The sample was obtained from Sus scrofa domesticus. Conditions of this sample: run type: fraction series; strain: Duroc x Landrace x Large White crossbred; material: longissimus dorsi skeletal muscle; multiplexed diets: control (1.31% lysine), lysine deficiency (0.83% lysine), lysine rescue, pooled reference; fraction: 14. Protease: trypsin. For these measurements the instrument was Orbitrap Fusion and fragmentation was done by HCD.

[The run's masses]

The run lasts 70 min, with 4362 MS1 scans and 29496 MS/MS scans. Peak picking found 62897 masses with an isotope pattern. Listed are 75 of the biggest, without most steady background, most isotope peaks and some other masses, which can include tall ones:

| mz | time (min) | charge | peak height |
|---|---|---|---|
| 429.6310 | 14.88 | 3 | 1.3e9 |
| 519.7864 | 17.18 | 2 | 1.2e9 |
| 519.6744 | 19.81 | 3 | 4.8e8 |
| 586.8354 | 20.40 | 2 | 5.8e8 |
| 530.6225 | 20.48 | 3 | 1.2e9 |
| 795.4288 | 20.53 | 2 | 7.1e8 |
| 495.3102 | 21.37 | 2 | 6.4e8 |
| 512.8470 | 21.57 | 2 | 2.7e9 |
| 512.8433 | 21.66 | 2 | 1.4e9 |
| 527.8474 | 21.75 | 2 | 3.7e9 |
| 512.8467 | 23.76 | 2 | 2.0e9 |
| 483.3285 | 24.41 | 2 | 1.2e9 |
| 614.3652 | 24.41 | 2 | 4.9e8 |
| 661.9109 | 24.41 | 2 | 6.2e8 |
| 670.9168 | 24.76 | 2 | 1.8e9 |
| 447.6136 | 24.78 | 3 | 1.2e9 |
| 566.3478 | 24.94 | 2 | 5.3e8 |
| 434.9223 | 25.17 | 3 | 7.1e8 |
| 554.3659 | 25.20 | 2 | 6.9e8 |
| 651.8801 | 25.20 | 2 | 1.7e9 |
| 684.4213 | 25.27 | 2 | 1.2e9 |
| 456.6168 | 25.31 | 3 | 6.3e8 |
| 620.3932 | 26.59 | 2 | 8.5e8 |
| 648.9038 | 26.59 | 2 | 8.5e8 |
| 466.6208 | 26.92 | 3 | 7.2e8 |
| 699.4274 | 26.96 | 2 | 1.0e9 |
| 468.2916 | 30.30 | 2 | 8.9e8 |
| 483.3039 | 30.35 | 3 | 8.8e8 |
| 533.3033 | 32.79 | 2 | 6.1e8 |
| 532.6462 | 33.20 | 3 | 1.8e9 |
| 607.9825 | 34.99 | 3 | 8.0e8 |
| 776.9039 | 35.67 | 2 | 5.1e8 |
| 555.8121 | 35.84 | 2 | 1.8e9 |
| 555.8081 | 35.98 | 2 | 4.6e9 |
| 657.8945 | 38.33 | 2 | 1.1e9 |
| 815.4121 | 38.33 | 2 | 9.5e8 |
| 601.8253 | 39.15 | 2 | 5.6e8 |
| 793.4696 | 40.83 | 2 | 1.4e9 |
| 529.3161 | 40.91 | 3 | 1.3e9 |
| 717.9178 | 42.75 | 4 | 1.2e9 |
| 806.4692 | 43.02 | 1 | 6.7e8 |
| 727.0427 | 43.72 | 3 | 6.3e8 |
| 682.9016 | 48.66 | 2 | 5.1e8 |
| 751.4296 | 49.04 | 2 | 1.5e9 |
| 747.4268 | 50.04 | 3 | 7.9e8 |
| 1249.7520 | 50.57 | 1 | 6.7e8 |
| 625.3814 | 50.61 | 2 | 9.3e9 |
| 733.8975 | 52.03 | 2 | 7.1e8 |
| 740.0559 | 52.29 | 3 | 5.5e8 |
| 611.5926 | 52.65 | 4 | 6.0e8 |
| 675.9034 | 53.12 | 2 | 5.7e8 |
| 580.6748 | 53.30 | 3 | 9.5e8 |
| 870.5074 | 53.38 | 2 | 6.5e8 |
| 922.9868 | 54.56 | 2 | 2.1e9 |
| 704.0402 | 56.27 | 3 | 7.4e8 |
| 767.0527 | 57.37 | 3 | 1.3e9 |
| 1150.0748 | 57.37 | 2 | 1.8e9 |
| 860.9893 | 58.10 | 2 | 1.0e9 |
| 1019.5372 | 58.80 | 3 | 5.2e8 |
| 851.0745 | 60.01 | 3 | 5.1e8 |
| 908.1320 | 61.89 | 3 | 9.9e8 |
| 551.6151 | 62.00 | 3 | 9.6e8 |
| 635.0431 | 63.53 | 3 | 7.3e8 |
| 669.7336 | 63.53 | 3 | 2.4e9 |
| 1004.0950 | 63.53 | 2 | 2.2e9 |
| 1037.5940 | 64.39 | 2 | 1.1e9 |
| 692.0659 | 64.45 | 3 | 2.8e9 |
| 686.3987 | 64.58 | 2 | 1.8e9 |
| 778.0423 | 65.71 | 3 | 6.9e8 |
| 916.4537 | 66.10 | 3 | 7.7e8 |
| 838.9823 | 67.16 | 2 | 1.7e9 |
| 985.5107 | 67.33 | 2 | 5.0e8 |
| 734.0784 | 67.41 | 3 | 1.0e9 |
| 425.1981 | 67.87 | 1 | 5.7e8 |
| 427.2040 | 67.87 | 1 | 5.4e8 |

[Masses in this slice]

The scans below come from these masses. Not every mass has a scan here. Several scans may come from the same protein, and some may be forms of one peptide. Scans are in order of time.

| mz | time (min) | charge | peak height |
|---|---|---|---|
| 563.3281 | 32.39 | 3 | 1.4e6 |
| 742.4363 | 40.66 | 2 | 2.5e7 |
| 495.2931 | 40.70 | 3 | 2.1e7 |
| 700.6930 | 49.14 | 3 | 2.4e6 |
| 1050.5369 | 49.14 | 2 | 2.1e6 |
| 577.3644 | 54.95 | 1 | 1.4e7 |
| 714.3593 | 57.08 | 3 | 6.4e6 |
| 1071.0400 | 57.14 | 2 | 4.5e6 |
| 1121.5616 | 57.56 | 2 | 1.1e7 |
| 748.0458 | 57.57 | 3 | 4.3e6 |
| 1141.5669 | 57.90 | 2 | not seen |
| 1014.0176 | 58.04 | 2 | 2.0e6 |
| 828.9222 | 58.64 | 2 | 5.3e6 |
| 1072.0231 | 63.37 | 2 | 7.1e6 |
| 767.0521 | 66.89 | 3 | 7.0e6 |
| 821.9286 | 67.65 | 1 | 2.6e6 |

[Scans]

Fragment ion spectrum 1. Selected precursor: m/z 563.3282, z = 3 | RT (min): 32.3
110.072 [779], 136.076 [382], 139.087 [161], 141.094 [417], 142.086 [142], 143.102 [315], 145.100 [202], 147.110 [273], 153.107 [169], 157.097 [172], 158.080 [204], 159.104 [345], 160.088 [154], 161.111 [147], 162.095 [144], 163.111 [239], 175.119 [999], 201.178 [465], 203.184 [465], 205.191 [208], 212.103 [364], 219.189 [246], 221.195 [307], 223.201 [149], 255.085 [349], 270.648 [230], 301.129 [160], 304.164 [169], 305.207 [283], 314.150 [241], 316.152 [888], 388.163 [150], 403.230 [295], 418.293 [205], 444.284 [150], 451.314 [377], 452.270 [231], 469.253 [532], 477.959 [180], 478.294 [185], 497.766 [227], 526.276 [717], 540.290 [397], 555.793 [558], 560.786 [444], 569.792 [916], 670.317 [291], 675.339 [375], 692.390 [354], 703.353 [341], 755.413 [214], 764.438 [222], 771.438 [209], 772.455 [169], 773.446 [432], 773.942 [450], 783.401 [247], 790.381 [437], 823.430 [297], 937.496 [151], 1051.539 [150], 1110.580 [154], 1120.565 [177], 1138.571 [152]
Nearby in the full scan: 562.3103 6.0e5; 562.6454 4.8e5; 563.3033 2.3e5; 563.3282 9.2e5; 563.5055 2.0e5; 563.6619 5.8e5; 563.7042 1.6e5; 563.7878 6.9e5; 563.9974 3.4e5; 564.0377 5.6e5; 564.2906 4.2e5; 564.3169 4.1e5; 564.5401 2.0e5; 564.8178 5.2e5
Candidate: [Acetyl]-VDREQLVQK[iTRAQ8plex]AR 90%
Protein: Tyrosine 3-monooxygenase/tryptophan 5-monooxygenase activation protein gamma (YWHAG, A0A4X1UM41)
Identified fragments: 142.086 (b(1)), 175.119 (y(1)), 477.959 (y(9)+++), 478.294 (y(9)+++ isotope), 670.317 (b(5)), 783.401 (b(6))
Likely interfering peptide: [iTRAQ8plex]-RPTYDGGSPNLSYHVER [z=4] - 304.164 (y(2)), 403.230 (y(3)), 540.290 (y(4)), 703.353 (y(5)), 790.381 (y(6))

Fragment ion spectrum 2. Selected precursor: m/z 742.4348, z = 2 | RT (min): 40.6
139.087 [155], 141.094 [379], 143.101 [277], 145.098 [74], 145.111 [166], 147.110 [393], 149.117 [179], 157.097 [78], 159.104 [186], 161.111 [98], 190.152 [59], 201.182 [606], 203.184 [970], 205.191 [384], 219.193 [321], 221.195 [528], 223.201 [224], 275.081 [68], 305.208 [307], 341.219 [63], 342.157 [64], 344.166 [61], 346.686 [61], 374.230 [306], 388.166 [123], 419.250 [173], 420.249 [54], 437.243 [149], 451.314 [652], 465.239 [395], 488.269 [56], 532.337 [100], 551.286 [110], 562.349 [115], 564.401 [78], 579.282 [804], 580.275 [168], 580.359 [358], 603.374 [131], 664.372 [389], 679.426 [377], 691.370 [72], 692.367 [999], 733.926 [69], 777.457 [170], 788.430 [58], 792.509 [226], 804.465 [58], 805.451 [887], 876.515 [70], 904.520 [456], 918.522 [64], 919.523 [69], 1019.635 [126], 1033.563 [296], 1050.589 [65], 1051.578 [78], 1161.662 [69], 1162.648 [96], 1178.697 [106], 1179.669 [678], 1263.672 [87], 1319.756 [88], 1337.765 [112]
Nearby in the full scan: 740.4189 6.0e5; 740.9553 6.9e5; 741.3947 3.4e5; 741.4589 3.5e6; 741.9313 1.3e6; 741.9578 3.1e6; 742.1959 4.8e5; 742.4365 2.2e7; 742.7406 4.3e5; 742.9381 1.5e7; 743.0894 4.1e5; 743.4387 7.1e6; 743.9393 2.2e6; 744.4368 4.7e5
Candidate: [iTRAQ8plex]-C[Carbamidomethyl]NLLVEK[iTRAQ8plex] 99%
Protein: Alpha-2-HS-glycoprotein (AHSG, P29700)
Identified fragments: 341.219 (int. NLL), 437.243 (a(1)), 451.314 (y(1)), 465.239 (b(1)), 551.286 (a(2)), 562.349 (y(2)-H2O), 579.282 (b(2)), 580.359 (y(2)), 664.372 (a(3)), 679.426 (y(3)), 692.367 (b(3)), 733.926 (p-NH3++), 777.457 (a(4)), 788.430 (b(4)-NH3), 792.509 (y(4)), 805.451 (b(4)), 904.520 (b(5)), 1019.635 (y(6)), 1033.563 (b(6))

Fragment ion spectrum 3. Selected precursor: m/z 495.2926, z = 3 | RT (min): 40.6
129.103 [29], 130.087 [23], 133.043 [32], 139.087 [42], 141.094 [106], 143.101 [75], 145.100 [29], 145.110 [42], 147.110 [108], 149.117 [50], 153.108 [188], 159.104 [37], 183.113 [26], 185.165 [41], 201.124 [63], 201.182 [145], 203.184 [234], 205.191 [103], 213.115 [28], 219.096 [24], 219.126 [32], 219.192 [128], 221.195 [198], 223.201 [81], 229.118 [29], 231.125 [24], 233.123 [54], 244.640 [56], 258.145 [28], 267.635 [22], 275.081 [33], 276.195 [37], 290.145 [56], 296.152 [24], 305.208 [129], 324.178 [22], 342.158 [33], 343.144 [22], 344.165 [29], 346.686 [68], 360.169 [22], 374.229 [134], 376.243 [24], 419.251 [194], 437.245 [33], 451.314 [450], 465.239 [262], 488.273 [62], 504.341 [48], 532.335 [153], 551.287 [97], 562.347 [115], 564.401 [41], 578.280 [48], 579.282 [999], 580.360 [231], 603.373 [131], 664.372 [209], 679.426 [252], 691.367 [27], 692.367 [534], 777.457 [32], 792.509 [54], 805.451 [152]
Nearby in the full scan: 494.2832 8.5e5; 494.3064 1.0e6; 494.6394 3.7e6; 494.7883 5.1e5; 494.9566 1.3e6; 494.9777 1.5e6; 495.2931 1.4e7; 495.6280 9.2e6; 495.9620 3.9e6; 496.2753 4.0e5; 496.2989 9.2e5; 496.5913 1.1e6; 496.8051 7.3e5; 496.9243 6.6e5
The same neutral mass as scan 2, in a different charge state and at about the same time. Recurring here: scan 2's b(1), b(2), b(3), b(4), y(1), y(2), y(3) and y(4).
Candidate: [iTRAQ8plex]-C[Carbamidomethyl]NLLVEK[iTRAQ8plex] 99%
Protein: Alpha-2-HS-glycoprotein (AHSG, P29700)
Identified fragments: 133.043 (C(cam) immonium), 201.124 (int. VE-CO), 229.118 (int. VE), 437.245 (a(1)), 451.314 (y(1)), 465.239 (b(1)), 551.287 (a(2)), 562.347 (y(2)-H2O), 579.282 (b(2)), 580.360 (y(2)), 664.372 (a(3)), 679.426 (y(3)), 692.367 (b(3)), 777.457 (a(4)), 792.509 (y(4)), 805.451 (b(4))

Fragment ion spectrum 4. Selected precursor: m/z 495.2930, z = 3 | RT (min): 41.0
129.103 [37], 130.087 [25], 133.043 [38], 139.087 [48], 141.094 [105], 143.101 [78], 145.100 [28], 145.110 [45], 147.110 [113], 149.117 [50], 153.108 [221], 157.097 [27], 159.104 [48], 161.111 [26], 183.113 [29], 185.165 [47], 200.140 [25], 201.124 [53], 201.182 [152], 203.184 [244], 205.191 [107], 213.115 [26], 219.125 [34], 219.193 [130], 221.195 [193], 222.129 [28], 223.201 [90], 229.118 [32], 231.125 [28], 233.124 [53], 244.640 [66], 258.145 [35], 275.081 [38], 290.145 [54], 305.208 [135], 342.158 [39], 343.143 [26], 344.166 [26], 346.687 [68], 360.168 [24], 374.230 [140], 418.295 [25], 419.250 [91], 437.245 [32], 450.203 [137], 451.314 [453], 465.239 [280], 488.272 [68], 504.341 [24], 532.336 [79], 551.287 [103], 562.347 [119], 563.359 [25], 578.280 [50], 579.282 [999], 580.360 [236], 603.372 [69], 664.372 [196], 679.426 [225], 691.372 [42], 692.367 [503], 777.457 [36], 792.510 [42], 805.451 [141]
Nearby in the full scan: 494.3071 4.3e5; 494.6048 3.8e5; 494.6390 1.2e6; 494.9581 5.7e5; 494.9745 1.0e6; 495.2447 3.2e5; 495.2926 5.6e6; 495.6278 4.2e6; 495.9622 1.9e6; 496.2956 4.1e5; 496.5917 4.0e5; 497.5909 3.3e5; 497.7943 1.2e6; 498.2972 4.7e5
Same precursor as scan 3 and at about the same time. The peaks in common include that scan's b(1), b(2), b(3), b(4), y(1), y(2), y(3) and y(4).
Candidate: [iTRAQ8plex]-C[Carbamidomethyl]NLLVEK[iTRAQ8plex] 99%
Protein: Alpha-2-HS-glycoprotein (AHSG, P29700)
Identified fragments: 133.043 (C(cam) immonium), 201.124 (int. VE-CO), 229.118 (int. VE), 437.245 (a(1)), 451.314 (y(1)), 465.239 (b(1)), 551.287 (a(2)), 562.347 (y(2)-H2O), 579.282 (b(2)), 580.360 (y(2)), 664.372 (a(3)), 679.426 (y(3)), 692.367 (b(3)), 777.457 (a(4)), 792.510 (y(4)), 805.451 (b(4))

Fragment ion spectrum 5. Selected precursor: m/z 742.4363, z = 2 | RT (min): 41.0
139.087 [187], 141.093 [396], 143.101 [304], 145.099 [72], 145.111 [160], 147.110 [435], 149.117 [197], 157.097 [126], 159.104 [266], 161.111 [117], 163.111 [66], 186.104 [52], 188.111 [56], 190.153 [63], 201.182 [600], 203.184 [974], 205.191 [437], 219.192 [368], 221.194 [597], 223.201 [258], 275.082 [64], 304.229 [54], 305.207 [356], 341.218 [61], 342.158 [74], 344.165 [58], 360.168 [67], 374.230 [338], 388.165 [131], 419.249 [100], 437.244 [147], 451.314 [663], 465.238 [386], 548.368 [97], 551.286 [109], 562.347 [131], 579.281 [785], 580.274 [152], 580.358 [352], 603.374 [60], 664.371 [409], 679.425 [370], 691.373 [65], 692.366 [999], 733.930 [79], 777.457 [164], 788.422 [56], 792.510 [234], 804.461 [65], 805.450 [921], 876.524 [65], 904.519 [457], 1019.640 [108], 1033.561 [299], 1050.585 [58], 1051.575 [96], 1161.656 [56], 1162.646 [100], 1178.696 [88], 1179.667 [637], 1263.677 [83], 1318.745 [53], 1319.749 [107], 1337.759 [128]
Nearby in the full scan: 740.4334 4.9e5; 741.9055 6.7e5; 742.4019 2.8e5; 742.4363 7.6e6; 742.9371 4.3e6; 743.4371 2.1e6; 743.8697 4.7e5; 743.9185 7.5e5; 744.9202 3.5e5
The same neutral mass as scan 4, at another charge and at about the same time. Recurring here: that scan's b(1), b(2), b(3), b(4), y(1), y(2), y(3) and y(4).
Candidate: [iTRAQ8plex]-C[Carbamidomethyl]NLLVEK[iTRAQ8plex] 98%
Protein: Alpha-2-HS-glycoprotein (AHSG, P29700)
Identified fragments: 341.218 (int. NLL), 437.244 (a(1)), 451.314 (y(1)), 465.238 (b(1)), 551.286 (a(2)), 562.347 (y(2)-H2O), 579.281 (b(2)), 580.358 (y(2)), 664.371 (a(3)), 679.425 (y(3)), 692.366 (b(3)), 733.930 (p-NH3++), 777.457 (a(4)), 788.422 (b(4)-NH3), 792.510 (y(4)), 805.450 (b(4)), 876.524 (a(5)), 904.519 (b(5)), 1019.640 (y(6)), 1033.561 (b(6))

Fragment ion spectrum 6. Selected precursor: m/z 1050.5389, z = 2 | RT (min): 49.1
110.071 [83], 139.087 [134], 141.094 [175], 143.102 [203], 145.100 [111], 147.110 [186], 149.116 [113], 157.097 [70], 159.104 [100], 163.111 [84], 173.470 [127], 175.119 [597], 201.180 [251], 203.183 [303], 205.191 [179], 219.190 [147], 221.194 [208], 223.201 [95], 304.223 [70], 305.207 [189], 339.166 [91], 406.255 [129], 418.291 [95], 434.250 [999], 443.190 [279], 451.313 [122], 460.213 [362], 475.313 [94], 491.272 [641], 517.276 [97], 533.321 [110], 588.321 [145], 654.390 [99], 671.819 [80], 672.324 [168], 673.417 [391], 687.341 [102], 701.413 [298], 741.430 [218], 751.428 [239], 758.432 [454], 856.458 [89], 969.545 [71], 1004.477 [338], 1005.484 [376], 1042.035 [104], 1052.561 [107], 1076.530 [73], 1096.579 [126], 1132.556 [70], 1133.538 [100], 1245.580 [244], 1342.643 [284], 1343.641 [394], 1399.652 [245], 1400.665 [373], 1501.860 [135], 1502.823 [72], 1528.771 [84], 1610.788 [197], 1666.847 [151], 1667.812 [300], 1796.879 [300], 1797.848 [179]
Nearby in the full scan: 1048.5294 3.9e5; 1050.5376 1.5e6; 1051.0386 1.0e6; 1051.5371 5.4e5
Candidate: [iTRAQ8plex]-EGPLGPP[Oxidation]GAP[Oxidation]GFGGLP[Oxidation]GDR 70%
Protein: Collagen type IV alpha 2 chain (COL4A2, A0A8D0V5T4), if the peptide is right
Identified fragments: 175.119 (y(1)), 339.166 (int. PP[Oxidation]GA), 406.255 (a(1)), 434.250 (b(1)), 443.190 (y(4)-NH3), 460.213 (y(4)), 491.272 (b(2)), 588.321 (b(3)), 671.819 (y(14)++), 673.417 (a(4)), 687.341 (y(7)), 701.413 (b(4)), 758.432 (b(5)), 1004.477 (y(10)), 1005.484 (y(10) isotope), 1042.035 (p-NH3++), 1096.579 (b(9)), 1132.556 (y(12)), 1245.580 (y(13)), 1342.643 (y(14)), 1343.641 (y(14) isotope), 1399.652 (y(15)), 1400.665 (y(15) isotope), 1666.847 (y(18))

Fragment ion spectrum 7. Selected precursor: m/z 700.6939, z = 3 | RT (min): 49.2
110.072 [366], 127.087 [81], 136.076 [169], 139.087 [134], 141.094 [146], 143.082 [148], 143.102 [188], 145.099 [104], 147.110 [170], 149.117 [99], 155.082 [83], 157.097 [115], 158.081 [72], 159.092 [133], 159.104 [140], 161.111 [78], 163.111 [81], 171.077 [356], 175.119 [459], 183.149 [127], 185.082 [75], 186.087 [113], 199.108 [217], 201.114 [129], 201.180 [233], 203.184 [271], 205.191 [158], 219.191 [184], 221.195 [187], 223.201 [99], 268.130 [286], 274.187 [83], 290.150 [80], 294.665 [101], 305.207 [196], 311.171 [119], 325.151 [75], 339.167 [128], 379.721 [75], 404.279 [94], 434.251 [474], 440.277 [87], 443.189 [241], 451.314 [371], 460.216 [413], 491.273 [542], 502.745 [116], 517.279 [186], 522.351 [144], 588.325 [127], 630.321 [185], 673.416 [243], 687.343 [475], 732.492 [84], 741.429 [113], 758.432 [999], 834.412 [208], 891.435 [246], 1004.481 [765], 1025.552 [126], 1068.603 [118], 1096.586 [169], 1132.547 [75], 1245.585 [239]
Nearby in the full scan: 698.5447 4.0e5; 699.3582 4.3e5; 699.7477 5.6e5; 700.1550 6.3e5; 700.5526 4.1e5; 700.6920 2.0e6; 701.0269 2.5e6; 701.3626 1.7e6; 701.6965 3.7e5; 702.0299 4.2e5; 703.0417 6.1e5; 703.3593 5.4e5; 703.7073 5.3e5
Candidate: [iTRAQ8plex]-EGPLGPP[Oxidation]GAP[Oxidation]GFGGLP[Oxidation]GDR 75%
Protein: Collagen type IV alpha 2 chain (COL4A2, A0A8D0V5T4), if the peptide is right
Identified fragments: 127.087 (int. GP-CO), 143.082 (int. P[Oxidation]G-CO), 155.082 (int. GP), 171.077 (int. P[Oxidation]G), 175.119 (y(1)), 268.130 (int. GPP[Oxidation]), 290.150 (y(2)), 325.151 (int. GPP[Oxidation]G), 339.167 (int. PP[Oxidation]GA), 434.251 (b(1)), 443.189 (y(4)-NH3), 460.216 (y(4)), 491.273 (b(2)), 502.745 (y(10)++), 588.325 (b(3)), 630.321 (y(6)), 687.343 (y(7)), 758.432 (b(5)), 834.412 (y(8)), 891.435 (y(9)), 1004.481 (y(10)), 1025.552 (b(8)), 1068.603 (a(9)), 1096.586 (b(9)), 1132.547 (y(12)), 1245.585 (y(13))

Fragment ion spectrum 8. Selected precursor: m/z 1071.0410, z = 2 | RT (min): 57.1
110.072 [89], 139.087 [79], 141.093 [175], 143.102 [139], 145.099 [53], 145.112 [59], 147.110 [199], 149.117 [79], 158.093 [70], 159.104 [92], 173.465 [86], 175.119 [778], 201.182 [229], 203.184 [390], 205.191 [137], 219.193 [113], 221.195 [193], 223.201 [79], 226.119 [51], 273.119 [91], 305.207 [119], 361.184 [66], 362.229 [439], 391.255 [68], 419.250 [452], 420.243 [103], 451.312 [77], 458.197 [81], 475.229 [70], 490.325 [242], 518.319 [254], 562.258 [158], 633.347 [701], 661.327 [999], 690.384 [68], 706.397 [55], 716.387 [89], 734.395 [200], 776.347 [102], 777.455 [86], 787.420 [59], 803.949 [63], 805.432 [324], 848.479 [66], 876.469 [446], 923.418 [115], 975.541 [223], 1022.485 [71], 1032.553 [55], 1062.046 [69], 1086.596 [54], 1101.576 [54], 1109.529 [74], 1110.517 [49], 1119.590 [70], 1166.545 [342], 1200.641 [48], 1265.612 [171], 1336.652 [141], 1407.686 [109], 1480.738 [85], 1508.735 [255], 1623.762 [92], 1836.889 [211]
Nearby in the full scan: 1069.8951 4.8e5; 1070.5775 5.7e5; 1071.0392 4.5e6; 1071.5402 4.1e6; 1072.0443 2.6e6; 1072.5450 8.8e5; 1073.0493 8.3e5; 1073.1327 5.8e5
Candidate: [iTRAQ8plex]-GGVDTAAVGSVFDVSNADR 99%
Protein: Creatine kinase M-type (CKM, Q5XLD3)
Identified fragments: 158.093 (y(1)-NH3), 175.119 (y(1)), 273.119 (y(2)-NH3), 361.184 (y(3)), 362.229 (b(1)), 391.255 (a(2)), 419.250 (b(2)), 458.197 (y(4)-NH3), 475.229 (y(4)), 490.325 (a(3)), 518.319 (b(3)), 562.258 (y(5)), 633.347 (b(4)), 661.327 (y(6)), 706.397 (a(5)), 716.387 (b(5)-H2O), 734.395 (b(5)), 776.347 (y(7)), 787.420 (b(6)-H2O), 805.432 (b(6)), 848.479 (a(7)), 876.469 (b(7)), 923.418 (y(8)), 975.541 (b(8)), 1022.485 (y(9)), 1032.553 (b(9)), 1062.046 (p-H2O++), 1101.576 (b(10)-H2O), 1109.529 (y(10)), 1119.590 (b(10)), 1166.545 (y(11)), 1200.641 (b(11)-H2O), 1265.612 (y(12)), 1336.652 (y(13)), 1407.686 (y(14)), 1480.738 (b(13)), 1508.735 (y(15)), 1623.762 (y(16))

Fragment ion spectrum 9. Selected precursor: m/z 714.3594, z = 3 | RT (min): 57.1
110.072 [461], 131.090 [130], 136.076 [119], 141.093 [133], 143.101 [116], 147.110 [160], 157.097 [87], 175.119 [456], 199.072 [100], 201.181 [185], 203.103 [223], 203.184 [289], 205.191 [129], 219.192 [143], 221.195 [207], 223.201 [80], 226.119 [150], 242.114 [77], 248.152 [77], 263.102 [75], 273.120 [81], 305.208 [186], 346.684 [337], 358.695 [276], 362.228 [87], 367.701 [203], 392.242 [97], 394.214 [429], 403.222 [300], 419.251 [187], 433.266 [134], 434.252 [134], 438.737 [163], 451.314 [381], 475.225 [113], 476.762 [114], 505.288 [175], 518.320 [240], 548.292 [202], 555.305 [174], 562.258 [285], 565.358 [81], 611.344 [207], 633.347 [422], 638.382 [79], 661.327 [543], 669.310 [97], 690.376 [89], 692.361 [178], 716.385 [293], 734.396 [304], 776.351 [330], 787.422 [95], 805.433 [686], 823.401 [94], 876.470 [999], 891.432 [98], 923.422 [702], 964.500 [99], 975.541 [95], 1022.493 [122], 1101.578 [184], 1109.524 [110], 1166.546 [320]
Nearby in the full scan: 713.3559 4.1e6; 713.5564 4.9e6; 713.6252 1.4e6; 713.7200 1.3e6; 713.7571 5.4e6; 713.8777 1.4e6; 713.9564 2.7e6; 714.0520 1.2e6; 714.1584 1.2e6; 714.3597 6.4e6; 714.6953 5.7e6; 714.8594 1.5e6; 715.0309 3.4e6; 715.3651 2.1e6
The same neutral mass as scan 8, at another charge and at about the same time. The peaks in common include that scan's y(4), y(5), y(6), y(7), y(8), y(9), y(10) and y(11).
Candidate: [iTRAQ8plex]-GGVDTAAVGSVFDVSNADR 99%
Protein: Creatine kinase M-type (CKM, Q5XLD3)
Identified fragments: 157.097 (int. GV), 175.119 (y(1)), 263.102 (int. FD), 273.120 (y(2)-NH3), 362.228 (b(1)), 419.251 (b(2)), 475.225 (y(4)), 518.320 (b(3)), 562.258 (y(5)), 633.347 (b(4)), 661.327 (y(6)), 716.385 (b(5)-H2O), 734.396 (b(5)), 776.351 (y(7)), 787.422 (b(6)-H2O), 805.433 (b(6)), 876.470 (b(7)), 923.422 (y(8)), 975.541 (b(8)), 1022.493 (y(9)), 1101.578 (b(10)-H2O), 1109.524 (y(10)), 1166.546 (y(11))

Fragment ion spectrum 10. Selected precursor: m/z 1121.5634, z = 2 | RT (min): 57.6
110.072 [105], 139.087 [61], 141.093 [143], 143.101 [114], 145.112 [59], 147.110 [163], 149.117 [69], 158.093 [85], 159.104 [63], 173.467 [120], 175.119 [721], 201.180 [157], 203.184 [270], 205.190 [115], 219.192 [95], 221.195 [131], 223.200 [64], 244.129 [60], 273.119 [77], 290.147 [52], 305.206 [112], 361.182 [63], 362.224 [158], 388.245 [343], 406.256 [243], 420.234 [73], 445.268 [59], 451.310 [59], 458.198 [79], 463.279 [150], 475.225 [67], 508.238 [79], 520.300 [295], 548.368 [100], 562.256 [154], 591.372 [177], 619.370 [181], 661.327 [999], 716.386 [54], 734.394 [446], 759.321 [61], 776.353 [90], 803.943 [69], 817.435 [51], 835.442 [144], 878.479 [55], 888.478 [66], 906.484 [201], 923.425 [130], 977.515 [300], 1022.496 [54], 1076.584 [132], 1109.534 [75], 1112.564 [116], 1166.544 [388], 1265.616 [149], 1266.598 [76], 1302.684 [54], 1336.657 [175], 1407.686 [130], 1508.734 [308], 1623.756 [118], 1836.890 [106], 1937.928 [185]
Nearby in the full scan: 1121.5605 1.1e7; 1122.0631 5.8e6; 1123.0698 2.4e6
Against scan 8, the neutral mass is about 101.04 Da heavier. Recurring here: that scan's y(9), y(10), y(11), y(12), y(13), y(14), y(15) and y(16). Shifted by that mass: scan 8's b(1) to 463.279 (b(2) here), b(2) to 520.300 (b(3) here), b(3) to 619.370 (b(4) here), b(4) to 734.394 (b(5) here), b(5) to 835.442 (b(6) here).
Candidate: [iTRAQ8plex]-TGGVDTAAVGSVFDVSNADR 99%
Protein: Creatine kinase M-type (CKM, Q5XLD3)
Identified fragments: 158.093 (y(1)-NH3), 175.119 (y(1)), 244.129 (int. TAA), 273.119 (y(2)-NH3), 290.147 (y(2)), 361.182 (y(3)), 406.256 (b(1)), 445.268 (b(2)-H2O), 458.198 (y(4)-NH3), 463.279 (b(2)), 475.225 (y(4)), 520.300 (b(3)), 562.256 (y(5)), 591.372 (a(4)), 619.370 (b(4)), 661.327 (y(6)), 716.386 (b(5)-H2O), 734.394 (b(5)), 759.321 (y(7)-NH3), 776.353 (y(7)), 817.435 (b(6)-H2O), 835.442 (b(6)), 888.478 (b(7)-H2O), 906.484 (b(7)), 923.425 (y(8)), 977.515 (b(8)), 1022.496 (y(9)), 1076.584 (b(9)), 1109.534 (y(10)), 1112.564 (p-H2O++), 1166.544 (y(11)), 1265.616 (y(12)), 1336.657 (y(13)), 1407.686 (y(14)), 1508.734 (y(15)), 1623.756 (y(16)), 1836.890 (y(19))

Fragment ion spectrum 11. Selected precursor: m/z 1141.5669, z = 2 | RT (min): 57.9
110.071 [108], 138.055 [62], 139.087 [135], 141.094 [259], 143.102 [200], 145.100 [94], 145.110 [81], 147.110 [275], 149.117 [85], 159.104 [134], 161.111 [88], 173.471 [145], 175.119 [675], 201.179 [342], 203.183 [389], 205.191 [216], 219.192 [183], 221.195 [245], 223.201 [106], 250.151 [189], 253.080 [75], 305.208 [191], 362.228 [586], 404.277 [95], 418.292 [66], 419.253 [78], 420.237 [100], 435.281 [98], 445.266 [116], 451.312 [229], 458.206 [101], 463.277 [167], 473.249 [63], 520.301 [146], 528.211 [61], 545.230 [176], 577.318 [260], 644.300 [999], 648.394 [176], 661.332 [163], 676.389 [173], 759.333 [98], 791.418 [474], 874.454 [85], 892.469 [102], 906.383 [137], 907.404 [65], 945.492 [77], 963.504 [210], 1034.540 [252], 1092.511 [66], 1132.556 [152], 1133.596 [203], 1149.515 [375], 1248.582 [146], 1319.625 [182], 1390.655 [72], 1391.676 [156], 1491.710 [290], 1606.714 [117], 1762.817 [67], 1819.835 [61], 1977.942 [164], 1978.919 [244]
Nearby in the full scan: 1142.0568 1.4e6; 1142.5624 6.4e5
Candidate: [iTRAQ8plex]-GTGGVDTAAVGSVFDVSN[Ammonia-loss]ADR 70%
Protein: Creatine kinase M-type (CKM, Q5XLD3), if the peptide is right
Identified fragments: 175.119 (y(1)), 362.228 (b(1)), 435.281 (a(2)), 445.266 (b(2)-H2O), 458.206 (y(4)), 463.277 (b(2)), 520.301 (b(3)), 528.211 (y(5)-NH3), 545.230 (y(5)), 577.318 (b(4)), 644.300 (y(6)), 648.394 (a(5)), 676.389 (b(5)), 759.333 (y(7)), 791.418 (b(6)), 874.454 (b(7)-H2O), 892.469 (b(7)), 906.383 (y(8)), 945.492 (b(8)-H2O), 963.504 (b(8)), 1034.540 (b(9)), 1092.511 (y(10)), 1132.556 (p-H2O++), 1133.596 (b(10)), 1149.515 (y(11)), 1248.582 (y(12)), 1319.625 (y(13)), 1390.655 (y(14)), 1491.710 (y(15)), 1606.714 (y(16)), 1762.817 (y(18)), 1819.835 (y(19))

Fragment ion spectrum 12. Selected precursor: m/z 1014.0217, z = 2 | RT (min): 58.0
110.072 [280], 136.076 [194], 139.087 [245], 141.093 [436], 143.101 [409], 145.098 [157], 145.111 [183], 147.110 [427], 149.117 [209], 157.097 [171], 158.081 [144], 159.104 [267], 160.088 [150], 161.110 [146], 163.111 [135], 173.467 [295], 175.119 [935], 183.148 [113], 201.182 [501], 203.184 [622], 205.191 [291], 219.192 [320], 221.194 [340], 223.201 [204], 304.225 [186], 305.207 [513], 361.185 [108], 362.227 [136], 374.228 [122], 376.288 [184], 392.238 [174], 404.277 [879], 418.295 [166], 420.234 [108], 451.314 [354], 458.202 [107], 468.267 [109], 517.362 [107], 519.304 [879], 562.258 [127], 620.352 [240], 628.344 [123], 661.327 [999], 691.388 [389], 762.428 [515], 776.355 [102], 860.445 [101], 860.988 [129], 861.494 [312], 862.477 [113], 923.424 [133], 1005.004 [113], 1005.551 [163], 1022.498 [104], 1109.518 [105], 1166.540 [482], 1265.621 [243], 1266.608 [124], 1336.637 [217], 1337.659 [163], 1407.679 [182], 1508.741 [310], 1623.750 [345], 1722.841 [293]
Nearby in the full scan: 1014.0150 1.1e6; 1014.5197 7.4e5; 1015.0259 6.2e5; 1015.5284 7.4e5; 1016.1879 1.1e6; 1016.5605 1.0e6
Relative to scan 9, this peptide measures about 114.03 Da lighter. Recurring here: scan 9's y(1), y(5), y(6), y(7), y(8), y(9), y(10) and y(11). Shifted by that mass: scan 9's b(6) to 691.388 (b(4) here), b(7) to 762.428 (b(5) here), b(8) to 861.494 (b(6) here).
Candidate: [iTRAQ8plex]-VDTAAVGSVFDVSNADR 99%
Protein: Creatine kinase M-type (CKM, Q5XLD3)
Identified fragments: 157.097 (int. VG), 175.119 (y(1)), 361.185 (y(3)), 376.288 (a(1)), 404.277 (b(1)), 458.202 (y(4)-NH3), 519.304 (b(2)), 562.258 (y(5)), 620.352 (b(3)), 661.327 (y(6)), 691.388 (b(4)), 762.428 (b(5)), 776.355 (y(7)), 861.494 (b(6)), 923.424 (y(8)), 1005.004 (p-H2O++), 1005.551 (b(8)), 1022.498 (y(9)), 1109.518 (y(10)), 1166.540 (y(11)), 1265.621 (y(12)), 1336.637 (y(13)), 1407.679 (y(14)), 1508.741 (y(15)), 1623.750 (y(16))

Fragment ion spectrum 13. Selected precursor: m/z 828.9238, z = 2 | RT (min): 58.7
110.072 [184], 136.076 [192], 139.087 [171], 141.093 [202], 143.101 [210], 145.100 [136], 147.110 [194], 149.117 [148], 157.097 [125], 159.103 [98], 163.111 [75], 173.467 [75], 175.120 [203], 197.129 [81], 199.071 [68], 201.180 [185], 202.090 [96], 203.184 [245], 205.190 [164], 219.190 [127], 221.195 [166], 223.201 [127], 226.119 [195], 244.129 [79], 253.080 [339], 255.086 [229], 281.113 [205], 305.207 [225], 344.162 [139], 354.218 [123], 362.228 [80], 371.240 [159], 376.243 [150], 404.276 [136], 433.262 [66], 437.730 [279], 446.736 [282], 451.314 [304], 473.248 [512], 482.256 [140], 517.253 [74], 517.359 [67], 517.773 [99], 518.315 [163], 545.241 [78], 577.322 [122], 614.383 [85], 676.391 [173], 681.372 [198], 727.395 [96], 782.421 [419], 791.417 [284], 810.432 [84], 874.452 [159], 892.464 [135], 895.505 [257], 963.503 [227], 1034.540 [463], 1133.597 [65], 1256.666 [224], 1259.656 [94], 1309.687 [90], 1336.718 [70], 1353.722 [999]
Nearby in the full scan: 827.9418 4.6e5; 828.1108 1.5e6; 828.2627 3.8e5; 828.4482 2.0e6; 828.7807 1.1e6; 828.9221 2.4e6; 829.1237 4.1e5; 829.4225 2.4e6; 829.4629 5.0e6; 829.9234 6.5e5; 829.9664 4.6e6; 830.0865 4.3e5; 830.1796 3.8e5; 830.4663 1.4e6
Candidate: [iTRAQ8plex]-GTGGVDTAAVGSVFD 99%
Protein: Creatine kinase M-type (CKM, Q5XLD3)
Identified fragments: 281.113 (y(2)), 577.322 (b(4)), 676.391 (b(5)), 791.417 (b(6)), 874.452 (b(7)-H2O), 892.464 (b(7)), 963.503 (b(8)), 1034.540 (b(9)), 1133.597 (b(10)), 1259.656 (b(12)-H2O)

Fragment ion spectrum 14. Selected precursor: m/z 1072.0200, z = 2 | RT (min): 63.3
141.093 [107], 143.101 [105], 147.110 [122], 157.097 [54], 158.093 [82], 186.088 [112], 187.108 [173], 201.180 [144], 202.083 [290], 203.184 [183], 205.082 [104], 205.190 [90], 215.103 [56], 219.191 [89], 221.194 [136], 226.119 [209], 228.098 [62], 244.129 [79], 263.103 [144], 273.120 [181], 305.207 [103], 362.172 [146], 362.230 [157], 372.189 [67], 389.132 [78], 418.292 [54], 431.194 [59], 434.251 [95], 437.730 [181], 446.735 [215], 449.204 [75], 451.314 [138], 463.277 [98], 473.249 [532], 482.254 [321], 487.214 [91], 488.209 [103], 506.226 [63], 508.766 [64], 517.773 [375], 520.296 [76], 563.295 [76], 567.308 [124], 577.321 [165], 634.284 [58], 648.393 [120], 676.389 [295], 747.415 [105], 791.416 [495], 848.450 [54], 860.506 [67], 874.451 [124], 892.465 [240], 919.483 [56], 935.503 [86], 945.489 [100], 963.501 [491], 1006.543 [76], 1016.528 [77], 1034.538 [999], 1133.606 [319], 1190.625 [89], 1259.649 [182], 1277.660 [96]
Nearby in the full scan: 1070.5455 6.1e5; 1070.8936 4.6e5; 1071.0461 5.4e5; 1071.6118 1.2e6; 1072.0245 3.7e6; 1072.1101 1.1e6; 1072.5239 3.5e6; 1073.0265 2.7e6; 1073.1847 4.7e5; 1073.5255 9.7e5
Compared with scan 13, the neutral mass is about 486.19 Da heavier. Shared peaks include scan 13's b(4), b(5), b(6), b(7), b(8), b(9) and b(10).
Candidate: [iTRAQ8plex]-GTGGVDTAAVGSVFDVSNAD 99%
Protein: Creatine kinase M-type (CKM, Q5XLD3)
Identified fragments: 157.097 (int. GV), 158.093 (int. NA-CO), 186.088 (int. NA), 187.108 (int. SV), 202.083 (int. SN), 205.082 (y(2)), 215.103 (int. VD), 226.119 (int. TAA-H2O), 244.129 (int. TAA), 263.103 (int. FD), 273.120 (int. SNA), 362.230 (b(1)), 372.189 (int. VSNA), 389.132 (y(4)-NH3), 449.204 (int. SVFD), 463.277 (b(2)), 487.214 (y(5)-H2O), 520.296 (b(3)), 577.321 (b(4)), 648.393 (a(5)), 676.389 (b(5)), 791.416 (b(6)), 874.451 (b(7)-H2O), 892.465 (b(7)), 935.503 (a(8)), 945.489 (b(8)-H2O), 963.501 (b(8)), 1006.543 (a(9)), 1016.528 (b(9)-H2O), 1034.538 (b(9)), 1133.606 (b(10)), 1190.625 (b(11)), 1259.649 (b(12)-H2O), 1277.660 (b(12))

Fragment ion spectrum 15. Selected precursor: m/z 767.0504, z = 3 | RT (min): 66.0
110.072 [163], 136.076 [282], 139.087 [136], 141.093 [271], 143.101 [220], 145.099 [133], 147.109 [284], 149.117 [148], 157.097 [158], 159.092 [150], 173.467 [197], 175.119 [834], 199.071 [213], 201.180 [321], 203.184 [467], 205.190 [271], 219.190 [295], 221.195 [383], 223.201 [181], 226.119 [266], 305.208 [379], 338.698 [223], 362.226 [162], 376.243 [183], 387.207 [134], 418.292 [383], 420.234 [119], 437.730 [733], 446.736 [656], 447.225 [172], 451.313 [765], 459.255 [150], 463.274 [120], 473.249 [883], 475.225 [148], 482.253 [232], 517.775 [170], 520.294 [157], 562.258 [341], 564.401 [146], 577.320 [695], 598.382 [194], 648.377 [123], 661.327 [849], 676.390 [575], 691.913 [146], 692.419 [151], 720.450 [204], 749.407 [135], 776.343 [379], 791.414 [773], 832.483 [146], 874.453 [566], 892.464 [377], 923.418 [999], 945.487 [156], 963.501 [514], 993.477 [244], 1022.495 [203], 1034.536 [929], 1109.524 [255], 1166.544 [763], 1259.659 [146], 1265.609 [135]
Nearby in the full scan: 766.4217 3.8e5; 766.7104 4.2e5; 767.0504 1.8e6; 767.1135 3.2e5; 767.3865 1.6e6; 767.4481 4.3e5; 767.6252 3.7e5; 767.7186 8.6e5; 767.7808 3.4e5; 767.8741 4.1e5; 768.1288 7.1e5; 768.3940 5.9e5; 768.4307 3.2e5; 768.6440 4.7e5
Compared with scan 10, this peptide measures about 57.02 Da heavier. Shared peaks include that scan's y(5), y(6), y(7), y(8), y(9), y(10), y(11) and y(12). Moved by the same mass: that scan's b(1) to 463.274 (b(2) here), b(2) to 520.294 (b(3) here), b(3) to 577.320 (b(4) here), b(4) to 676.390 (b(5) here), b(5) to 791.414 (b(6) here).
Candidate: [iTRAQ8plex]-GTGGVDTAAVGSVFDVSNADR 99%
Protein: Creatine kinase M-type (CKM, Q5XLD3)
Identified fragments: 157.097 (int. GV), 175.119 (y(1)), 463.274 (b(2)), 475.225 (y(4)), 520.294 (b(3)), 562.258 (y(5)), 577.320 (b(4)), 661.327 (y(6)), 676.390 (b(5)), 776.343 (y(7)), 791.414 (b(6)), 874.453 (b(7)-H2O), 892.464 (b(7)), 923.418 (y(8)), 945.487 (b(8)-H2O), 963.501 (b(8)), 1022.495 (y(9)), 1034.536 (b(9)), 1109.524 (y(10)), 1166.544 (y(11)), 1259.659 (b(12)-H2O), 1265.609 (y(12))

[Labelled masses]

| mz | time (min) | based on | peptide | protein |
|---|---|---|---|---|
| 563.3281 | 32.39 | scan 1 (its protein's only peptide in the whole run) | [Acetyl]-VDREQLVQK[iTRAQ8plex]AR | YWHAG (rests on one peptide) |
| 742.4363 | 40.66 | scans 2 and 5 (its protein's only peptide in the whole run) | [iTRAQ8plex]-C[Carbamidomethyl]NLLVEK[iTRAQ8plex] | AHSG (rests on one peptide) |
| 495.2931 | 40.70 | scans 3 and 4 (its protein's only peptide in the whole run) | [iTRAQ8plex]-C[Carbamidomethyl]NLLVEK[iTRAQ8plex] | AHSG (rests on one peptide) |
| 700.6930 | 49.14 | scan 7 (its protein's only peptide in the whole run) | [iTRAQ8plex]-EGPLGPP[Oxidation]GAP[Oxidation]GFGGLP[Oxidation]GDR (uncertain) | COL4A2, if the peptide is right (rests on one peptide) |
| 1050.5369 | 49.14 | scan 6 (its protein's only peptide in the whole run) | [iTRAQ8plex]-EGPLGPP[Oxidation]GAP[Oxidation]GFGGLP[Oxidation]GDR (uncertain) | COL4A2, if the peptide is right (rests on one peptide) |
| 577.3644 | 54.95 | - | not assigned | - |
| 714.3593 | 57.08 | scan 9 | [iTRAQ8plex]-GGVDTAAVGSVFDVSNADR | CKM |
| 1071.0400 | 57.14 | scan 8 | [iTRAQ8plex]-GGVDTAAVGSVFDVSNADR | CKM |
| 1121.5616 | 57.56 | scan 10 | [iTRAQ8plex]-TGGVDTAAVGSVFDVSNADR | CKM |
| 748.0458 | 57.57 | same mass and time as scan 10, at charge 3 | [iTRAQ8plex]-TGGVDTAAVGSVFDVSNADR | CKM |
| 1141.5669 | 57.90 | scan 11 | [iTRAQ8plex]-GTGGVDTAAVGSVFDVSN[Ammonia-loss]ADR (uncertain) | CKM, if the peptide is right |
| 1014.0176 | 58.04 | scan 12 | [iTRAQ8plex]-VDTAAVGSVFDVSNADR | CKM |
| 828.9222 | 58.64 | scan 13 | [iTRAQ8plex]-GTGGVDTAAVGSVFD | CKM |
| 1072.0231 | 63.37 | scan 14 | [iTRAQ8plex]-GTGGVDTAAVGSVFDVSNAD | CKM |
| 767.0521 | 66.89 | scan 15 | [iTRAQ8plex]-GTGGVDTAAVGSVFDVSNADR | CKM |
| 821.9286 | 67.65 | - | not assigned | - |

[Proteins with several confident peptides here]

- Scans 8, 9, 10, 12, 13, 14 and 15: 6 peptides of Creatine kinase M-type (CKM, Q5XLD3). These scans cover residues 321-341 of its 381 residues. Scan 11 may belong here too.